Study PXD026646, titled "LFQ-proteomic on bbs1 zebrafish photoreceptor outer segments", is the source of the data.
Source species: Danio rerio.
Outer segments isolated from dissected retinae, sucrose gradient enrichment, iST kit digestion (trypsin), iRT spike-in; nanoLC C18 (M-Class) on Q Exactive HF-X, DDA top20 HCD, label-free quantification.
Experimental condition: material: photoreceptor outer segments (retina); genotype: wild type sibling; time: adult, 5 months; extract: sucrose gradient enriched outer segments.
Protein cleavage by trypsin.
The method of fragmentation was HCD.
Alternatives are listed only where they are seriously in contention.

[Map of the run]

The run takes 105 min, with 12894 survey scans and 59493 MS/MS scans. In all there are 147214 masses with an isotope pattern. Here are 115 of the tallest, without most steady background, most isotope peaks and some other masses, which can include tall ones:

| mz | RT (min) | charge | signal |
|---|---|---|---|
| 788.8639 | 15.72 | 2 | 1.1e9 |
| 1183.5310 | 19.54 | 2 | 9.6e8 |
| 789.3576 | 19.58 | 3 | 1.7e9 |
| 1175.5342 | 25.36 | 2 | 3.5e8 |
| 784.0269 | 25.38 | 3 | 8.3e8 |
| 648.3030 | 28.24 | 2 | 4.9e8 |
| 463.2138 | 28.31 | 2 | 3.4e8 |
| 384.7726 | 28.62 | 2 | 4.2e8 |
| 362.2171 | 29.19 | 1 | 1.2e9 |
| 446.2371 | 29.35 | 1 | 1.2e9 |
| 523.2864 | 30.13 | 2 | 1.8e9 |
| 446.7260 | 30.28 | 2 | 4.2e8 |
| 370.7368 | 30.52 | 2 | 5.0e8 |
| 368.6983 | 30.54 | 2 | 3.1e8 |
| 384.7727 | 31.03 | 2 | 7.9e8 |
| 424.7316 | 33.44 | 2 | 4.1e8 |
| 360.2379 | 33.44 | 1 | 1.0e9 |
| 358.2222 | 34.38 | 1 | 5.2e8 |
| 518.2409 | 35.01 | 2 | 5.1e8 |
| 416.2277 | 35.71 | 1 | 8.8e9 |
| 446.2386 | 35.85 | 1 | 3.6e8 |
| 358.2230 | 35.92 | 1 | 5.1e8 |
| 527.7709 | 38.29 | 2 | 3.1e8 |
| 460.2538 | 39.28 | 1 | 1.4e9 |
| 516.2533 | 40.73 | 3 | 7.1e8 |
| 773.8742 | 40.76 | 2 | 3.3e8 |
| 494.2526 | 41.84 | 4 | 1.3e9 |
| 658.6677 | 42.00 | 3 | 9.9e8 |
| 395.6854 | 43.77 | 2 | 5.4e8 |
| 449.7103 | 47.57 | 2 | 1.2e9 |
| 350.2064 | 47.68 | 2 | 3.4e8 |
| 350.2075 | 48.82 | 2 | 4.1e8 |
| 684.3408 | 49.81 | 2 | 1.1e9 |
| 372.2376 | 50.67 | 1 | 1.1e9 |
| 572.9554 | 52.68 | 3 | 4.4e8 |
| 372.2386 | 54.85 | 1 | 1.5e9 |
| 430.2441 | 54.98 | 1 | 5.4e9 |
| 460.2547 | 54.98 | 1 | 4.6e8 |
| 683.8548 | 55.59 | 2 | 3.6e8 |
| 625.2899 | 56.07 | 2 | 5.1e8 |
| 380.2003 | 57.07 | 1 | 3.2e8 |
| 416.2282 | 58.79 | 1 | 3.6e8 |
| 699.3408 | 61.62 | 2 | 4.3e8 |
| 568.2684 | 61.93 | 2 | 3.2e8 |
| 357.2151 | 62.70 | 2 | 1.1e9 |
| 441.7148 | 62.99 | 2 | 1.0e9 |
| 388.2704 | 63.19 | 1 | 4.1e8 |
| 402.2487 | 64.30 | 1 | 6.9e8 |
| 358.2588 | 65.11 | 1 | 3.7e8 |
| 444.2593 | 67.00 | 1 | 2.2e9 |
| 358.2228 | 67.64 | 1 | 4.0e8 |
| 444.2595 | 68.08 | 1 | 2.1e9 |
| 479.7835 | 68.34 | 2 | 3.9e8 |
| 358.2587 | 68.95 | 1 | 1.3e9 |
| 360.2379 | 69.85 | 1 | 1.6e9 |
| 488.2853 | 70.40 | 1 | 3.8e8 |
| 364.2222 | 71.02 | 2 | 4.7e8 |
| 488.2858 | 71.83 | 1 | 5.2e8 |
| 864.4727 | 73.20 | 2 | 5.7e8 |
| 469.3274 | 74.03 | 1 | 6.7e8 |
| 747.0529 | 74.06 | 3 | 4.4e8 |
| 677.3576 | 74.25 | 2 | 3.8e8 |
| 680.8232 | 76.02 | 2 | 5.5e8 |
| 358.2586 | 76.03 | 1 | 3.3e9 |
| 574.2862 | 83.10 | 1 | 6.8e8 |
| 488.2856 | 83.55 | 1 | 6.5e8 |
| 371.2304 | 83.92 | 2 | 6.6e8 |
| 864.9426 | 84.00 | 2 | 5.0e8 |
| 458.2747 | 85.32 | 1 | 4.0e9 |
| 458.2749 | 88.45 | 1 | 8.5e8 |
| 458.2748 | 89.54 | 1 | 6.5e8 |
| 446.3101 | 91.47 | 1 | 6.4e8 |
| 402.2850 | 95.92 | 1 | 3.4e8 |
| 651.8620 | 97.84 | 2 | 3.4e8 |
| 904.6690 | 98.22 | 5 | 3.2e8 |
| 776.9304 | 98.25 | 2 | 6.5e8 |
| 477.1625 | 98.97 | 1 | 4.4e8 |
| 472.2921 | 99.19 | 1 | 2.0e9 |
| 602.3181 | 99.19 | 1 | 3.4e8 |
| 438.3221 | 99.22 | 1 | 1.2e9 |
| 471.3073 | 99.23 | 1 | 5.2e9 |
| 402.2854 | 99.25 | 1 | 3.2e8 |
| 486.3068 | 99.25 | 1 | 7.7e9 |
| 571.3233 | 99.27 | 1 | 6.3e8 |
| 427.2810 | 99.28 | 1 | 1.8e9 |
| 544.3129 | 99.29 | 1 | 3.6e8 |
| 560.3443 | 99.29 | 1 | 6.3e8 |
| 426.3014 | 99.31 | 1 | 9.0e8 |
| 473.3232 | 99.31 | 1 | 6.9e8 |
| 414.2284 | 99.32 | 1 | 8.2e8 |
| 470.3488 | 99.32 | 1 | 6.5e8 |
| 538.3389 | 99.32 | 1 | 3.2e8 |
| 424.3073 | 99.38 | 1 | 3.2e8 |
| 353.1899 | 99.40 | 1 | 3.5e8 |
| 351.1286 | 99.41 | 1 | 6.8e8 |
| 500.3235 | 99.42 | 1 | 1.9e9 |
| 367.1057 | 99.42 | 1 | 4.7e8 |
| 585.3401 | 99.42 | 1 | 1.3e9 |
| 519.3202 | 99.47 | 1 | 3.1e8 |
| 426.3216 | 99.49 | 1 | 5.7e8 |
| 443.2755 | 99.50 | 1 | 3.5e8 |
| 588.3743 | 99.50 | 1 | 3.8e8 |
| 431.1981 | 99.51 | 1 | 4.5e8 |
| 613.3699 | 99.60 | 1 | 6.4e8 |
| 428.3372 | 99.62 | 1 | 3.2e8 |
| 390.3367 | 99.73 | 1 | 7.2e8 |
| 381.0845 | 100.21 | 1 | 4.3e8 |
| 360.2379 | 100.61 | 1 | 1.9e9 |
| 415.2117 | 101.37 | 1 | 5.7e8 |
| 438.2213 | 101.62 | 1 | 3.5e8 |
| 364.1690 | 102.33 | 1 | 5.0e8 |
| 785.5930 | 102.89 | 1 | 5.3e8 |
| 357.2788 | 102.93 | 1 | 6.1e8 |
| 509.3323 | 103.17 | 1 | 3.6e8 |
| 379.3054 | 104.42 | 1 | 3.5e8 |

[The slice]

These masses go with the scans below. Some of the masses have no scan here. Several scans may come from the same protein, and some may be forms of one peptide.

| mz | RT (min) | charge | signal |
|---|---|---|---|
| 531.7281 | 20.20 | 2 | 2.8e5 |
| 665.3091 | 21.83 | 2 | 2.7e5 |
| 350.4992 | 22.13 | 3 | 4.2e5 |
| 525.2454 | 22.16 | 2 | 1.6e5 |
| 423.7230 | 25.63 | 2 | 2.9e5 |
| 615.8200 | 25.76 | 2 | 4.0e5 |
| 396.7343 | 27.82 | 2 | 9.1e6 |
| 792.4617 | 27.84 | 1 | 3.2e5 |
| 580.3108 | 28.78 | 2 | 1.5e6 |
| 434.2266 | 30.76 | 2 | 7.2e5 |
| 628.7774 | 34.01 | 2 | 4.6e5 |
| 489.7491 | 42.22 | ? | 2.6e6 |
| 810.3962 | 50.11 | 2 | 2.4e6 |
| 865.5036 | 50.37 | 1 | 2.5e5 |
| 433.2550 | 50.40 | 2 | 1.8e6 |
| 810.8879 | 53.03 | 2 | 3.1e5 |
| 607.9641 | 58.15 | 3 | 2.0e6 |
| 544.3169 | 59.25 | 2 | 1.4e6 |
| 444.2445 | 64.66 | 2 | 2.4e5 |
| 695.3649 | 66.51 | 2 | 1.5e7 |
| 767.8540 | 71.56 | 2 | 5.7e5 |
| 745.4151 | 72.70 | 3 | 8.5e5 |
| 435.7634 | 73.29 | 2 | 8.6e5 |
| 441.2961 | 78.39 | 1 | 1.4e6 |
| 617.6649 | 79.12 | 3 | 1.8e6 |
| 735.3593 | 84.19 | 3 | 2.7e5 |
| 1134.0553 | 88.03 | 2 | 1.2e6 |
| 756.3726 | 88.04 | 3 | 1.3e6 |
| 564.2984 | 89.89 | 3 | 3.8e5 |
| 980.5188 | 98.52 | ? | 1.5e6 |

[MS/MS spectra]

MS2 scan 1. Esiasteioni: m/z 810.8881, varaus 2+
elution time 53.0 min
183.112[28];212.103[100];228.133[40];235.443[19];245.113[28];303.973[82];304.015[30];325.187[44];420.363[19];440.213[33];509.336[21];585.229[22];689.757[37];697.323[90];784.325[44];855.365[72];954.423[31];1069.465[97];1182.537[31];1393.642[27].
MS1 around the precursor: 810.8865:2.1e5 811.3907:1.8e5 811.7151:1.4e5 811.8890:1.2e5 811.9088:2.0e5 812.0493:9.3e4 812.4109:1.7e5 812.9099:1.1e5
Peptide candidates:
1. LNPNIDVAAQN(deam)C(cam)YK, 95%
From: a variant or close relative of Triosephosphate isomerase B (tpi1b, Q90XG0)
Peak assignments:
mz,ion
585.229,y4
784.325,y6
855.365,y7
954.423,y8
1069.465,y9
1182.537,y10
1393.642,y12
697.323,y12^2
228.133,b2
325.187,b3
212.103,internal NP
440.213,internal PNID

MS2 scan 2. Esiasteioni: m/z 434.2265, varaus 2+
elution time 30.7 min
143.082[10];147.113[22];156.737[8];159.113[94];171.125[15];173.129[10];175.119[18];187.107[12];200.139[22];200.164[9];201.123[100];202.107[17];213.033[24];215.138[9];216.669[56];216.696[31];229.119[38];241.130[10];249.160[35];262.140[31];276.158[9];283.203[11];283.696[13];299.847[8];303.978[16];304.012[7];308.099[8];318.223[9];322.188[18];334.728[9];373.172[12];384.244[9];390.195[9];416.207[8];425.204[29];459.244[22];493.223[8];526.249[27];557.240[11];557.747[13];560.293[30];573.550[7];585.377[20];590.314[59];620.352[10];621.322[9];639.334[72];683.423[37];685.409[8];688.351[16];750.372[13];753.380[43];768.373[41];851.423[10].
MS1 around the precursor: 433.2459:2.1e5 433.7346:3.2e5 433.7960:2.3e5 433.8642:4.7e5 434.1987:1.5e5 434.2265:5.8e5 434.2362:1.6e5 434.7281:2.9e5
Peptide candidates:
1. VELTYDK, 99%
From: Cell adhesion molecule 1a isoform 3 (cadm1a, B0F6R0)
Peak assignments:
mz,ion
147.113,y1
262.140,y2
425.204,y3
526.249,y4
639.334,y5
768.373,y6
229.119,b2
621.322,y5-H2O
750.372,y6-H2O
201.123,a2

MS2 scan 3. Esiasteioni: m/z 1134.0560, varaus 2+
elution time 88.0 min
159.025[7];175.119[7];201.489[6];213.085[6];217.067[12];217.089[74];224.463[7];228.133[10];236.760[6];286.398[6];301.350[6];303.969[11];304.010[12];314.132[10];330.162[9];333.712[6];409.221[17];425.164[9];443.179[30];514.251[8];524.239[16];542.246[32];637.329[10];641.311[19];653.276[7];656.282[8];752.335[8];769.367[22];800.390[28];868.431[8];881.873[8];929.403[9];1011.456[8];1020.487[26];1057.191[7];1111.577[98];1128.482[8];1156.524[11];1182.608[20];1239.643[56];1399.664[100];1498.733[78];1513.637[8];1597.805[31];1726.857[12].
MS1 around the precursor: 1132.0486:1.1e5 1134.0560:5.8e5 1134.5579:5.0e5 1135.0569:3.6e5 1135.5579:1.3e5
Peptide candidates:
1. LNPDTEVVC(cam)GAPTIYLDYAR, 99%
From: Triosephosphate isomerase B (tpi1b, Q90XG0)
Peak assignments:
mz,ion
175.119,y1
409.221,y3
524.239,y4
637.329,y5
800.390,y6
1111.577,y9
1182.608,y10
1239.643,y11
1399.664,y12
1498.733,y13
1597.805,y14
1726.857,y15
1020.487,y18^2
228.133,b2
769.367,b7
868.431,b8
1156.524,b11
653.276,b6-NH3
752.335,b7-NH3
1011.456,b9-NH3
213.085,internal PD
314.132,internal PDT
443.179,internal PDTE
542.246,internal PDTEV
641.311,internal PDTEVV

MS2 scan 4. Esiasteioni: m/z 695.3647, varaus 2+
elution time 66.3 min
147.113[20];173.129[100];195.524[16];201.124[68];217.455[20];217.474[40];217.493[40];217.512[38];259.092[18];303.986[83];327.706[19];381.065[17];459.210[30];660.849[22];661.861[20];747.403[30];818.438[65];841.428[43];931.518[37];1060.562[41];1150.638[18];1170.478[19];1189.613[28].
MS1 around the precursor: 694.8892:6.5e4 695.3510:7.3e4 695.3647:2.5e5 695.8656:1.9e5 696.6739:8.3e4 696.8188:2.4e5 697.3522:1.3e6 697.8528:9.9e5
Peptide candidates:
1. SIEELANTLNSAK, 99%
From: Triosephosphate isomerase B (tpi1b, Q90XG0)
Peak assignments:
mz,ion
147.113,y1
747.403,y7
818.438,y8
931.518,y9
1060.562,y10
1189.613,y11
201.124,b2
459.210,b4
173.129,a2
259.092,internal EE

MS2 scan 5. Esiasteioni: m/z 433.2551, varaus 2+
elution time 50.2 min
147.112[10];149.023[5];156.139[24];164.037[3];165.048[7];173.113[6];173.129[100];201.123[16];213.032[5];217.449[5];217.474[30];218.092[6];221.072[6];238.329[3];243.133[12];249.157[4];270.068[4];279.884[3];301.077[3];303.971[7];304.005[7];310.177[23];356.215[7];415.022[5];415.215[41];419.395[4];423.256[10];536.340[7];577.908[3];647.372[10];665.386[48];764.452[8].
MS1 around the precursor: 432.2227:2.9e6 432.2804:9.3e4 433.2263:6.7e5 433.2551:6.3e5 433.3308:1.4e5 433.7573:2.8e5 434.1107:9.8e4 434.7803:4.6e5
Peptide candidates:
1. TVELLYK, 99%
From: Solute carrier family 25 member 3 (slc25a3b, Q7ZV45)
Peak assignments:
mz,ion
147.112,y1
310.177,y2
423.256,y3
536.340,y4
665.386,y5
764.452,y6
201.123,b2
647.372,y5-H2O
173.129,a2
243.133,internal EL
356.215,internal ELL

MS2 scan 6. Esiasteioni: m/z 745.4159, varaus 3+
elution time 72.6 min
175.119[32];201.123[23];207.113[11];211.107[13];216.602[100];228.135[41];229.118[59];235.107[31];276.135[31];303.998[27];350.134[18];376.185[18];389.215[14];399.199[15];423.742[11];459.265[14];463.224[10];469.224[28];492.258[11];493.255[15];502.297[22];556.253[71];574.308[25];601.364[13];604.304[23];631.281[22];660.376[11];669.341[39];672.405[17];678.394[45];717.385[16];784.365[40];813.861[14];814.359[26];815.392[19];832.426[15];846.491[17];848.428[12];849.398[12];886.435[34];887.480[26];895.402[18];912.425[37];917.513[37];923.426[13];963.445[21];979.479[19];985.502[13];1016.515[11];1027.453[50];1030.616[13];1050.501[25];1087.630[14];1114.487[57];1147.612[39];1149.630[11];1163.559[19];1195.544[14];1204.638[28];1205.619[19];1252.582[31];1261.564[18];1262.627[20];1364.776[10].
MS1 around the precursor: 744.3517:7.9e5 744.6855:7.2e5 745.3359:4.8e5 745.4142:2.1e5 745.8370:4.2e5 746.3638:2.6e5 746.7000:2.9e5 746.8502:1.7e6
Peptide candidates:
1. IIHTAAAPAAIGPYSQAVLVDR, 99%
From: 2-iminobutanoate/2-iminopropanoate deaminase (rida, Q6AXL2)
Peak assignments:
mz,ion
175.119,y1
389.215,y3
502.297,y4
601.364,y5
672.405,y6
887.480,y8
1147.612,y10
574.308,y10^2
1204.638,y11
678.394,b7
846.491,b9
423.742,b9^2
917.513,b10
459.265,b10^2
1030.616,b11
1087.630,b12
660.376,b7-H2O

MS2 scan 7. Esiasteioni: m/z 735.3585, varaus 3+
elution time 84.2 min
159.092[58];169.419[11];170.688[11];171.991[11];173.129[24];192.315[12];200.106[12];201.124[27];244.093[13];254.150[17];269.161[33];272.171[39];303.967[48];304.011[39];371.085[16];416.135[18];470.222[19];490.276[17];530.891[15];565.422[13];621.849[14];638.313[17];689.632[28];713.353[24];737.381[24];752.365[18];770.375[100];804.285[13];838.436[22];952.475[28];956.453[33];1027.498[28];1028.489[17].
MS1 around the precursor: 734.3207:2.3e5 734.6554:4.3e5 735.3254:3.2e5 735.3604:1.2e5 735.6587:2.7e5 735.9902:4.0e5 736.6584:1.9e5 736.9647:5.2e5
Peptide candidates:
1. ATVLM(ox)TDINEFNTVNDVYK at M+1, 60%
2. another sequence or form, 40%
From: 2-iminobutanoate/2-iminopropanoate deaminase (rida, Q6AXL2), if the peptide is right
Peak assignments:
mz,ion
638.313,y5
737.381,y6
838.436,y7
952.475,y8
254.150,b3-H2O

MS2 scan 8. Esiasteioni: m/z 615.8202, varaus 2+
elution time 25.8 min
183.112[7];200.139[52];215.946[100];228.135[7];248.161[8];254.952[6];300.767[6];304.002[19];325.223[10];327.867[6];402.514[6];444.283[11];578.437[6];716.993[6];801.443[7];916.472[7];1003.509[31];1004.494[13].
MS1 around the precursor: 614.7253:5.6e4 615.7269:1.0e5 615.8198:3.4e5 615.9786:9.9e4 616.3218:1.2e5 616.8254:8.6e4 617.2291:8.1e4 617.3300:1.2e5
Peptide candidates:
1. NISDTQQPVKT, 99%
From: Uncharacterized protein LOC564090 (wu:fk54g04, B3DGQ8)
Peak assignments:
mz,ion
248.161,y2
444.283,y4
801.443,y7
916.472,y8
1003.509,y9
228.135,b2
200.139,a2
325.223,internal PVK

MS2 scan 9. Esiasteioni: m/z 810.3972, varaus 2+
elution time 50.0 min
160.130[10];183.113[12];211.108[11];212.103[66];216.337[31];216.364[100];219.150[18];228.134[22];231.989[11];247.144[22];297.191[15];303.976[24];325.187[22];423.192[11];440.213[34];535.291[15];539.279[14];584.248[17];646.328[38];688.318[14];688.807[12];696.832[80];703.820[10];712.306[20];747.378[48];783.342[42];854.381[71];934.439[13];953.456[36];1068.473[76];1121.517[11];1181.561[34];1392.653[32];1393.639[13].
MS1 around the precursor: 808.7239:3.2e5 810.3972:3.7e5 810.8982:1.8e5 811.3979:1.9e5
Against scan 1, the neutral mass is about 0.98 Da lighter. Recurring here: that scan's b2 and b3. Moved by the same mass: scan 1's y4 to 584.248, y6 to 783.342, y7 to 854.381, y8 to 953.456, y9 to 1068.473.
Peptide candidates:
1. LNPNIDVAAQNC(cam)YK, 99%
From: a variant or close relative of Triosephosphate isomerase B (tpi1b, Q90XG0)
Peak assignments:
mz,ion
584.248,y4
712.306,y5
783.342,y6
854.381,y7
953.456,y8
1068.473,y9
1181.561,y10
1392.653,y12
696.832,y12^2
228.134,b2
325.187,b3
688.318,y12-NH3^2
211.108,b2-NH3
535.291,b5-NH3
297.191,a3
212.103,internal NP
440.213,internal PNID
539.279,internal PNIDV

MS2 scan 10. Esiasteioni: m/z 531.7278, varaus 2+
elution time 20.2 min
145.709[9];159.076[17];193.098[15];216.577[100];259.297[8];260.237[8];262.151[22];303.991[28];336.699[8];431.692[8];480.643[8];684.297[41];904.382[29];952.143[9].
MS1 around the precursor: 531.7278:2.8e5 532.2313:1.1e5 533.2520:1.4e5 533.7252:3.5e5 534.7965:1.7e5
Peptide candidates:
1. SAGYGYSDSR, 90%
From: A kinase (PRKA) anchor protein 8-like (akap8l, A0A0H2UKW6)
Peak assignments:
mz,ion
262.151,y2
684.297,y6
904.382,y8
159.076,b2

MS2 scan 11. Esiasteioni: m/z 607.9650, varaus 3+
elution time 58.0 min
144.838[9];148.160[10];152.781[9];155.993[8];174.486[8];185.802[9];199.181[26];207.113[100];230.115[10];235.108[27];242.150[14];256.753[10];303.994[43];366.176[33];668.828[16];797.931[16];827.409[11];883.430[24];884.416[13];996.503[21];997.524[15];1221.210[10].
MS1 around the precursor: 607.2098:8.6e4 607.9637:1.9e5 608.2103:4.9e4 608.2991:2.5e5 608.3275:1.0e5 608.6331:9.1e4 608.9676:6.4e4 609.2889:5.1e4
Peptide candidates:
1. SFSFQTQLGPSGHDVSK, 60%
2. another sequence or form, 40%
From: BTB/POZ domain-containing protein 17 isoform X1 (btbd17b, A0AB40E4N9), if the peptide is right
Peak assignments:
mz,ion
883.430,y9
996.503,y10
235.108,b2
668.828,y13-NH3^2
207.113,a2
230.115,internal QT
242.150,internal QL

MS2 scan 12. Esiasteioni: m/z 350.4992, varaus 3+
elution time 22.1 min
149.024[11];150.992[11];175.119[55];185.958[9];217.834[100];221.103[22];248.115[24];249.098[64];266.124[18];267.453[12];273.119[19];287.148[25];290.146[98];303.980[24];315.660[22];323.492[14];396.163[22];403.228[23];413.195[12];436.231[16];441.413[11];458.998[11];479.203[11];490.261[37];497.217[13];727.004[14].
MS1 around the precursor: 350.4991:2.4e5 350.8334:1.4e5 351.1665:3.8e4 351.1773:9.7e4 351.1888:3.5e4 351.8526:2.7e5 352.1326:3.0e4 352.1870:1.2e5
Peptide candidates:
1. QHFM(ox)SIDR, 99%
From: Sorcin (sri, F1R4I7)
Peak assignments:
mz,ion
175.119,y1
290.146,y2
403.228,y3
490.261,y4
266.124,b2
413.195,b3
273.119,y2-NH3
248.115,b2-H2O
249.098,b2-NH3
396.163,b3-NH3

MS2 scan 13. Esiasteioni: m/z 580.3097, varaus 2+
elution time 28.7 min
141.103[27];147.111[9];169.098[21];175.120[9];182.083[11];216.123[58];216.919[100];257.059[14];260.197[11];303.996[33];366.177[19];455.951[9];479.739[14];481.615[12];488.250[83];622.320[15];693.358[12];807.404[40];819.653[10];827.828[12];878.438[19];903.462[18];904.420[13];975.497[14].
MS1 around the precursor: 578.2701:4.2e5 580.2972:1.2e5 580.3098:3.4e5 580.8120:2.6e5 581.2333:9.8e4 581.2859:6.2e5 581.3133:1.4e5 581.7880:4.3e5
Peptide candidates:
1. LAPANAGM(ox)ASIK, 99%
From: Uncharacterized protein LOC564090 (wu:fk54g04, B3DGQ8)
Peak assignments:
mz,ion
147.111,y1
260.197,y2
622.320,y6
693.358,y7
807.404,y8
878.438,y9
975.497,y10
488.250,y10^2
479.739,y10-NH3^2

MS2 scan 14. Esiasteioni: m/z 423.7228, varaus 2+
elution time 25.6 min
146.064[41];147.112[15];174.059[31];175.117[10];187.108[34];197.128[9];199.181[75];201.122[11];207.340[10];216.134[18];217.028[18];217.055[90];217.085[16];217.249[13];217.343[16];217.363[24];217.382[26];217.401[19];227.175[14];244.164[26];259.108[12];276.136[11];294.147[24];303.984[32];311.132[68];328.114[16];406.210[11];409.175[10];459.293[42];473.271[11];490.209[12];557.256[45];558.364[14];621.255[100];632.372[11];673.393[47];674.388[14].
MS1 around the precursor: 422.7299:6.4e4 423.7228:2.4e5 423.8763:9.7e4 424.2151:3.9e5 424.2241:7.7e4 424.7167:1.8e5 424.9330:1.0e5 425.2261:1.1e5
Peptide candidates:
1. (ac)-MDVSKPK, 80%
2. another sequence or form, 20%
From: Rhodopsin-sensitive cGMP 3',5'-cyclic phosphodiesterase subunit gamma (pde6ga, Q502C6), if the peptide is right
Peak assignments:
mz,ion
147.112,y1
244.164,y2
459.293,y4
558.364,y5
673.393,y6
174.059,b1
146.064,a1

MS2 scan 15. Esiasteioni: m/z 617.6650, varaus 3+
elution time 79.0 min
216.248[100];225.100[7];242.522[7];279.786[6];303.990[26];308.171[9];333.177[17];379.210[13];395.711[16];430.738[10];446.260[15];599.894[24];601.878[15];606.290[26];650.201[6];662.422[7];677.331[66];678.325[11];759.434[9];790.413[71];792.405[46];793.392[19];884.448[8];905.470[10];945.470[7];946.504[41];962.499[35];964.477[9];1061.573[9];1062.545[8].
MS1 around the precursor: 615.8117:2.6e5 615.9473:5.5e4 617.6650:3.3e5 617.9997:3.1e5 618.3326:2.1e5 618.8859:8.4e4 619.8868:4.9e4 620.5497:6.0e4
Peptide candidates:
1. VAHALENGLGVIAC(cam)IGEK, 99%
From: Triosephosphate isomerase B (tpi1b, Q90XG0)
Peak assignments:
mz,ion
333.177,y3
446.260,y4
606.290,y5
677.331,y6
790.413,y7
395.711,y7^2
946.504,y9
308.171,b3
379.210,b4
792.405,b8
962.499,b10
1061.573,b11
945.470,b10-NH3

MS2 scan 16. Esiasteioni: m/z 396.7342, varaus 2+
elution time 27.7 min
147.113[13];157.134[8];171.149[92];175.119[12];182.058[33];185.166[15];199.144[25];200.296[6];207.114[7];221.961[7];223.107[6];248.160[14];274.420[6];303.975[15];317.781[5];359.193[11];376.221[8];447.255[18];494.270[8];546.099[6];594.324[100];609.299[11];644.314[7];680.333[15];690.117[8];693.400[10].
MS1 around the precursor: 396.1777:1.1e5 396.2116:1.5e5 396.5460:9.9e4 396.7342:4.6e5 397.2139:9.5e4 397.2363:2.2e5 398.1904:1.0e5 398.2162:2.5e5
Peptide candidates:
1. VVFAQTK, 99%
From: Triosephosphate isomerase B (tpi1b, Q90XG0)
Peak assignments:
mz,ion
147.113,y1
248.160,y2
376.221,y3
447.255,y4
594.324,y5
199.144,b2
359.193,y3-NH3
171.149,a2

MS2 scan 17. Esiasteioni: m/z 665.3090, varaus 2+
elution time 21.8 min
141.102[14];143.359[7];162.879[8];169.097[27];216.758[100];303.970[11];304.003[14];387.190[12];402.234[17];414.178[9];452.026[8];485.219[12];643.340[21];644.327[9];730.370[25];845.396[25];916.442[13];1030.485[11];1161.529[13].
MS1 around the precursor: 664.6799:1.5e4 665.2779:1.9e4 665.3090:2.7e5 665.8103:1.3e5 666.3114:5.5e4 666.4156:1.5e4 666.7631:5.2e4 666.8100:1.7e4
Peptide candidates:
1. PAMNADSPGSPSAK, 99%
From: Uncharacterized protein LOC564090 (wu:fk54g04, B3DGQ8)
Peak assignments:
mz,ion
402.234,y4
643.340,y7
730.370,y8
845.396,y9
916.442,y10
1030.485,y11
1161.529,y12
169.097,b2
414.178,b4
485.219,b5
141.102,a2

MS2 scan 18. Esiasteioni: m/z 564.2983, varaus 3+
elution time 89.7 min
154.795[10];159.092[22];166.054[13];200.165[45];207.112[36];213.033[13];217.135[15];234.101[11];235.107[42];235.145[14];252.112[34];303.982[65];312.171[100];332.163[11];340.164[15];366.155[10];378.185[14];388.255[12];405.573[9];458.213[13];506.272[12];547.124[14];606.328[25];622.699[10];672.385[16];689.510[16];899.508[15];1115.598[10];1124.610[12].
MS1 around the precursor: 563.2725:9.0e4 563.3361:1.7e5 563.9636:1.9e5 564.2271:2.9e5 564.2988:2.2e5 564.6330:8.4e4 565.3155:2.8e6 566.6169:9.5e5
Peptide candidates:
1. YAMISPQNLFHLQK at M+1, 99%
From: BTB/POZ domain-containing protein 17 isoform X1 (btbd17b, A0AB40E4N9)
Peak assignments:
mz,ion
388.255,y3
672.385,y5
899.508,y7
1124.610,y9
606.328,y10^2
235.107,b2
207.112,a2
332.163,internal MIS

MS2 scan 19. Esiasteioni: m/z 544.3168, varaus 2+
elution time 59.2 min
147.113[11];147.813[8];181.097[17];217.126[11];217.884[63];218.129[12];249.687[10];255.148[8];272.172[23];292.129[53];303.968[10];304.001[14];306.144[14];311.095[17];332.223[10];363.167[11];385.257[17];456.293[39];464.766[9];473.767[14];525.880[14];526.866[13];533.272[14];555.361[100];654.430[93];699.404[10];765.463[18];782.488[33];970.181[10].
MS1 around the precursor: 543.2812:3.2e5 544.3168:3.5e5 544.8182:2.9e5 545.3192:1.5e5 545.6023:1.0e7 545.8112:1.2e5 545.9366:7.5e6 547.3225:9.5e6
Peptide candidates:
1. AAYQVVALPR, 99%
From: 2-iminobutanoate/2-iminopropanoate deaminase (rida, Q6AXL2)
Peak assignments:
mz,ion
272.172,y2
385.257,y3
456.293,y4
555.361,y5
654.430,y6
782.488,y7
306.144,b3
533.272,b5
255.148,y2-NH3
765.463,y7-NH3
464.766,y8-NH3^2
292.129,internal YQ
363.167,internal AYQ

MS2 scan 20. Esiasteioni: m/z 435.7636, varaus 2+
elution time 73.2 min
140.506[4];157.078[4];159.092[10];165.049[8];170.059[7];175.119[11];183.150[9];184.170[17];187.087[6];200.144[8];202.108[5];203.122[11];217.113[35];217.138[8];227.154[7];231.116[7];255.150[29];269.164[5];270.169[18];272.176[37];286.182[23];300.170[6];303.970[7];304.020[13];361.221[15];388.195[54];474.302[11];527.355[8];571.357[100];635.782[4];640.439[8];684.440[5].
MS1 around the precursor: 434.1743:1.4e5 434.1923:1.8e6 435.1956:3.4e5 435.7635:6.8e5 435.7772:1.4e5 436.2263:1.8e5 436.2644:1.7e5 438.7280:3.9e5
Peptide candidates:
1. WLPLSVR, 99%
From: BTB/POZ domain-containing protein 17 isoform X1 (btbd17b, A0AB40E4N9)
Peak assignments:
mz,ion
175.119,y1
361.221,y3
474.302,y4
571.357,y5
286.182,y5^2
684.440,y6
300.170,b2
272.176,a2
159.092,Imm-W

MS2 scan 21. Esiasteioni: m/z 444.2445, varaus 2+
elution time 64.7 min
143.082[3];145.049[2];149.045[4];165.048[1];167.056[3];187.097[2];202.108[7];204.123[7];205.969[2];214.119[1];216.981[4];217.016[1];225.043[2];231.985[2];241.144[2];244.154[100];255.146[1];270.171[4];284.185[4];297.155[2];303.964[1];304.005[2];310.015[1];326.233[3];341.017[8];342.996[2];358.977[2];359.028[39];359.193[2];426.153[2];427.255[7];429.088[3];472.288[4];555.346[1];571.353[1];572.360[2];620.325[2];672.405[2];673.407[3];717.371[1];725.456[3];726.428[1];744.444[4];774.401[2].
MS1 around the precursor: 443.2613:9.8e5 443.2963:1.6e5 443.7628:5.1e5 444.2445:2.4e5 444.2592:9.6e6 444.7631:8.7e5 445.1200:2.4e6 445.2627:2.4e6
Peptide candidates:
1. LGPMGVWK, 90%
From: Solute carrier family 25 member 3 (slc25a3b, Q7ZV45)
Peak assignments:
mz,ion
620.325,y5
717.371,y6
359.193,y6^2
774.401,y7

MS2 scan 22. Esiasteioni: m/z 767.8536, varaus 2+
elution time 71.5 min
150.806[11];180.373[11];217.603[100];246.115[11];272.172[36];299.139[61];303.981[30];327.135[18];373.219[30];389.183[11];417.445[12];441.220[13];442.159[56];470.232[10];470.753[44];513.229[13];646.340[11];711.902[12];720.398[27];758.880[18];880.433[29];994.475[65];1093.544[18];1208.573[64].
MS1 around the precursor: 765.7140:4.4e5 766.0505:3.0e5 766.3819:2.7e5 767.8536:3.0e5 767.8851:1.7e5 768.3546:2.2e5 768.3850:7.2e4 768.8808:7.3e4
Peptide candidates:
1. YYDVNC(cam)SLFTPR, 99%
From: BTB/POZ domain-containing protein 17 isoform X1 (btbd17b, A0AB40E4N9)
Peak assignments:
mz,ion
272.172,y2
373.219,y3
720.398,y6
880.433,y7
994.475,y8
1093.544,y9
1208.573,y10
327.135,b2
442.159,b3
299.139,a2

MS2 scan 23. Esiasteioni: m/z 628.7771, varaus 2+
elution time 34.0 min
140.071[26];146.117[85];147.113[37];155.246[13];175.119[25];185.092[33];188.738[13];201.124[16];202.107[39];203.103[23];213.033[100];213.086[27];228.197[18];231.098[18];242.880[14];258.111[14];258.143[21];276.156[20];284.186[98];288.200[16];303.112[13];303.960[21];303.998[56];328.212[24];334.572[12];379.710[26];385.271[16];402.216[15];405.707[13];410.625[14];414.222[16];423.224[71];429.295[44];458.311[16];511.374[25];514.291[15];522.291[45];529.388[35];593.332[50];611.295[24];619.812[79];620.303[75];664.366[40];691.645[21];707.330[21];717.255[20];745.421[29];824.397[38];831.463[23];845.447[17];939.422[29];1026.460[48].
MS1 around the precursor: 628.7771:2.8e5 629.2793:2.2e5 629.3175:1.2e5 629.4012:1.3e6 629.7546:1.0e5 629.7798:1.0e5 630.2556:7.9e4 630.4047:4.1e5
Peptide candidates:
1. ETSDC(cam)AAVFEK, 99%
From: BTB/POZ domain-containing protein 17 isoform X1 (btbd17b, A0AB40E4N9)
Peak assignments:
mz,ion
147.113,y1
276.156,y2
423.224,y3
522.291,y4
593.332,y5
664.366,y6
824.397,y7
939.422,y8
1026.460,y9
231.098,b2
258.143,y2-H2O
213.086,b2-H2O
717.255,b7-H2O
203.103,a2
303.112,internal C(cam)AA

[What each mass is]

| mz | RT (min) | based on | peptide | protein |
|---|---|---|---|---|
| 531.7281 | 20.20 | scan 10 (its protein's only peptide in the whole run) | SAGYGYSDSR | akap8l (rests on one peptide) |
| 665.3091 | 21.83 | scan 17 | PAMNADSPGSPSAK | wu:fk54g04 |
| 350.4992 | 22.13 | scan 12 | QHFM(ox)SIDR | sri |
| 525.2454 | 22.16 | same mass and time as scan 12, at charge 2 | QHFM(ox)SIDR | sri |
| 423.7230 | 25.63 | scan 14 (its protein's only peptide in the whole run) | (ac)-MDVSKPK (uncertain) | pde6ga, if the peptide is right (rests on one peptide) |
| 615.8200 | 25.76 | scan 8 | NISDTQQPVKT | wu:fk54g04 |
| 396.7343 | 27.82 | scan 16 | VVFAQTK | tpi1b |
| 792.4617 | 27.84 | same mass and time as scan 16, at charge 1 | VVFAQTK | tpi1b |
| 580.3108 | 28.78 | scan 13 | LAPANAGM(ox)ASIK | wu:fk54g04 |
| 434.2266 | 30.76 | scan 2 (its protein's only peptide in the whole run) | VELTYDK | cadm1a (rests on one peptide) |
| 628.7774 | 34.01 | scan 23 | ETSDC(cam)AAVFEK | btbd17b |
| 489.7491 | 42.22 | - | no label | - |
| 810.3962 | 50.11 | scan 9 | LNPNIDVAAQNC(cam)YK | a variant or close relative of tpi1b |
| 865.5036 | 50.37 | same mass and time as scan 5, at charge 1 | TVELLYK | slc25a3b |
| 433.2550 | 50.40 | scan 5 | TVELLYK | slc25a3b |
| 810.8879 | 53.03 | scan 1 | LNPNIDVAAQN(deam)C(cam)YK | a variant or close relative of tpi1b |
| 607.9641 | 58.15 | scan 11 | SFSFQTQLGPSGHDVSK (uncertain) | btbd17b, if the peptide is right |
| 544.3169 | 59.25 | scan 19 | AAYQVVALPR | rida |
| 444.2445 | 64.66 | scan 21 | LGPMGVWK | slc25a3b |
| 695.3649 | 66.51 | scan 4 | SIEELANTLNSAK | tpi1b |
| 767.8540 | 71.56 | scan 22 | YYDVNC(cam)SLFTPR | btbd17b |
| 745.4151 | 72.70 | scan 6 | IIHTAAAPAAIGPYSQAVLVDR | rida |
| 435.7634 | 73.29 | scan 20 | WLPLSVR | btbd17b |
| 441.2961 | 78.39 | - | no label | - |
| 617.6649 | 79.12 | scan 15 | VAHALENGLGVIAC(cam)IGEK | tpi1b |
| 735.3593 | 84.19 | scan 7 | ATVLM(ox)TDINEFNTVNDVYK at M+1 (uncertain) | rida, if the peptide is right |
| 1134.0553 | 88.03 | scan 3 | LNPDTEVVC(cam)GAPTIYLDYAR | tpi1b |
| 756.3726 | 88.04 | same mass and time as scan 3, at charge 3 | LNPDTEVVC(cam)GAPTIYLDYAR | tpi1b |
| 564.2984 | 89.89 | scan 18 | YAMISPQNLFHLQK at M+1 | btbd17b |
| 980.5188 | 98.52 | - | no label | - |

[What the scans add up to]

- Scans 1, 3, 4, 9, 15 and 16: 5 peptides of Triosephosphate isomerase B (tpi1b, Q90XG0) or of its close relatives.
- Scans 5 and 21: 2 peptides of Solute carrier family 25 member 3 (slc25a3b, Q7ZV45). These scans cover residues 235-241 and 300-307 of its 356 residues.
- Scans 6 and 19: 2 peptides of 2-iminobutanoate/2-iminopropanoate deaminase (rida, Q6AXL2). These scans cover residues 8-29 and 107-116 of its 135 residues. Scan 7 may belong here too.
- Scans 8, 13 and 17: 3 peptides of Uncharacterized protein LOC564090 (wu:fk54g04, B3DGQ8). These scans cover residues 72-85, 88-99 and 109-119 of its 119 residues.
- Scans 18, 20, 22 and 23: 4 peptides of BTB/POZ domain-containing protein 17 isoform X1 (btbd17b, A0AB40E4N9). These scans cover residues 145-155, 296-309, 342-353 and 403-409 of its 515 residues. Scan 11 may belong here too.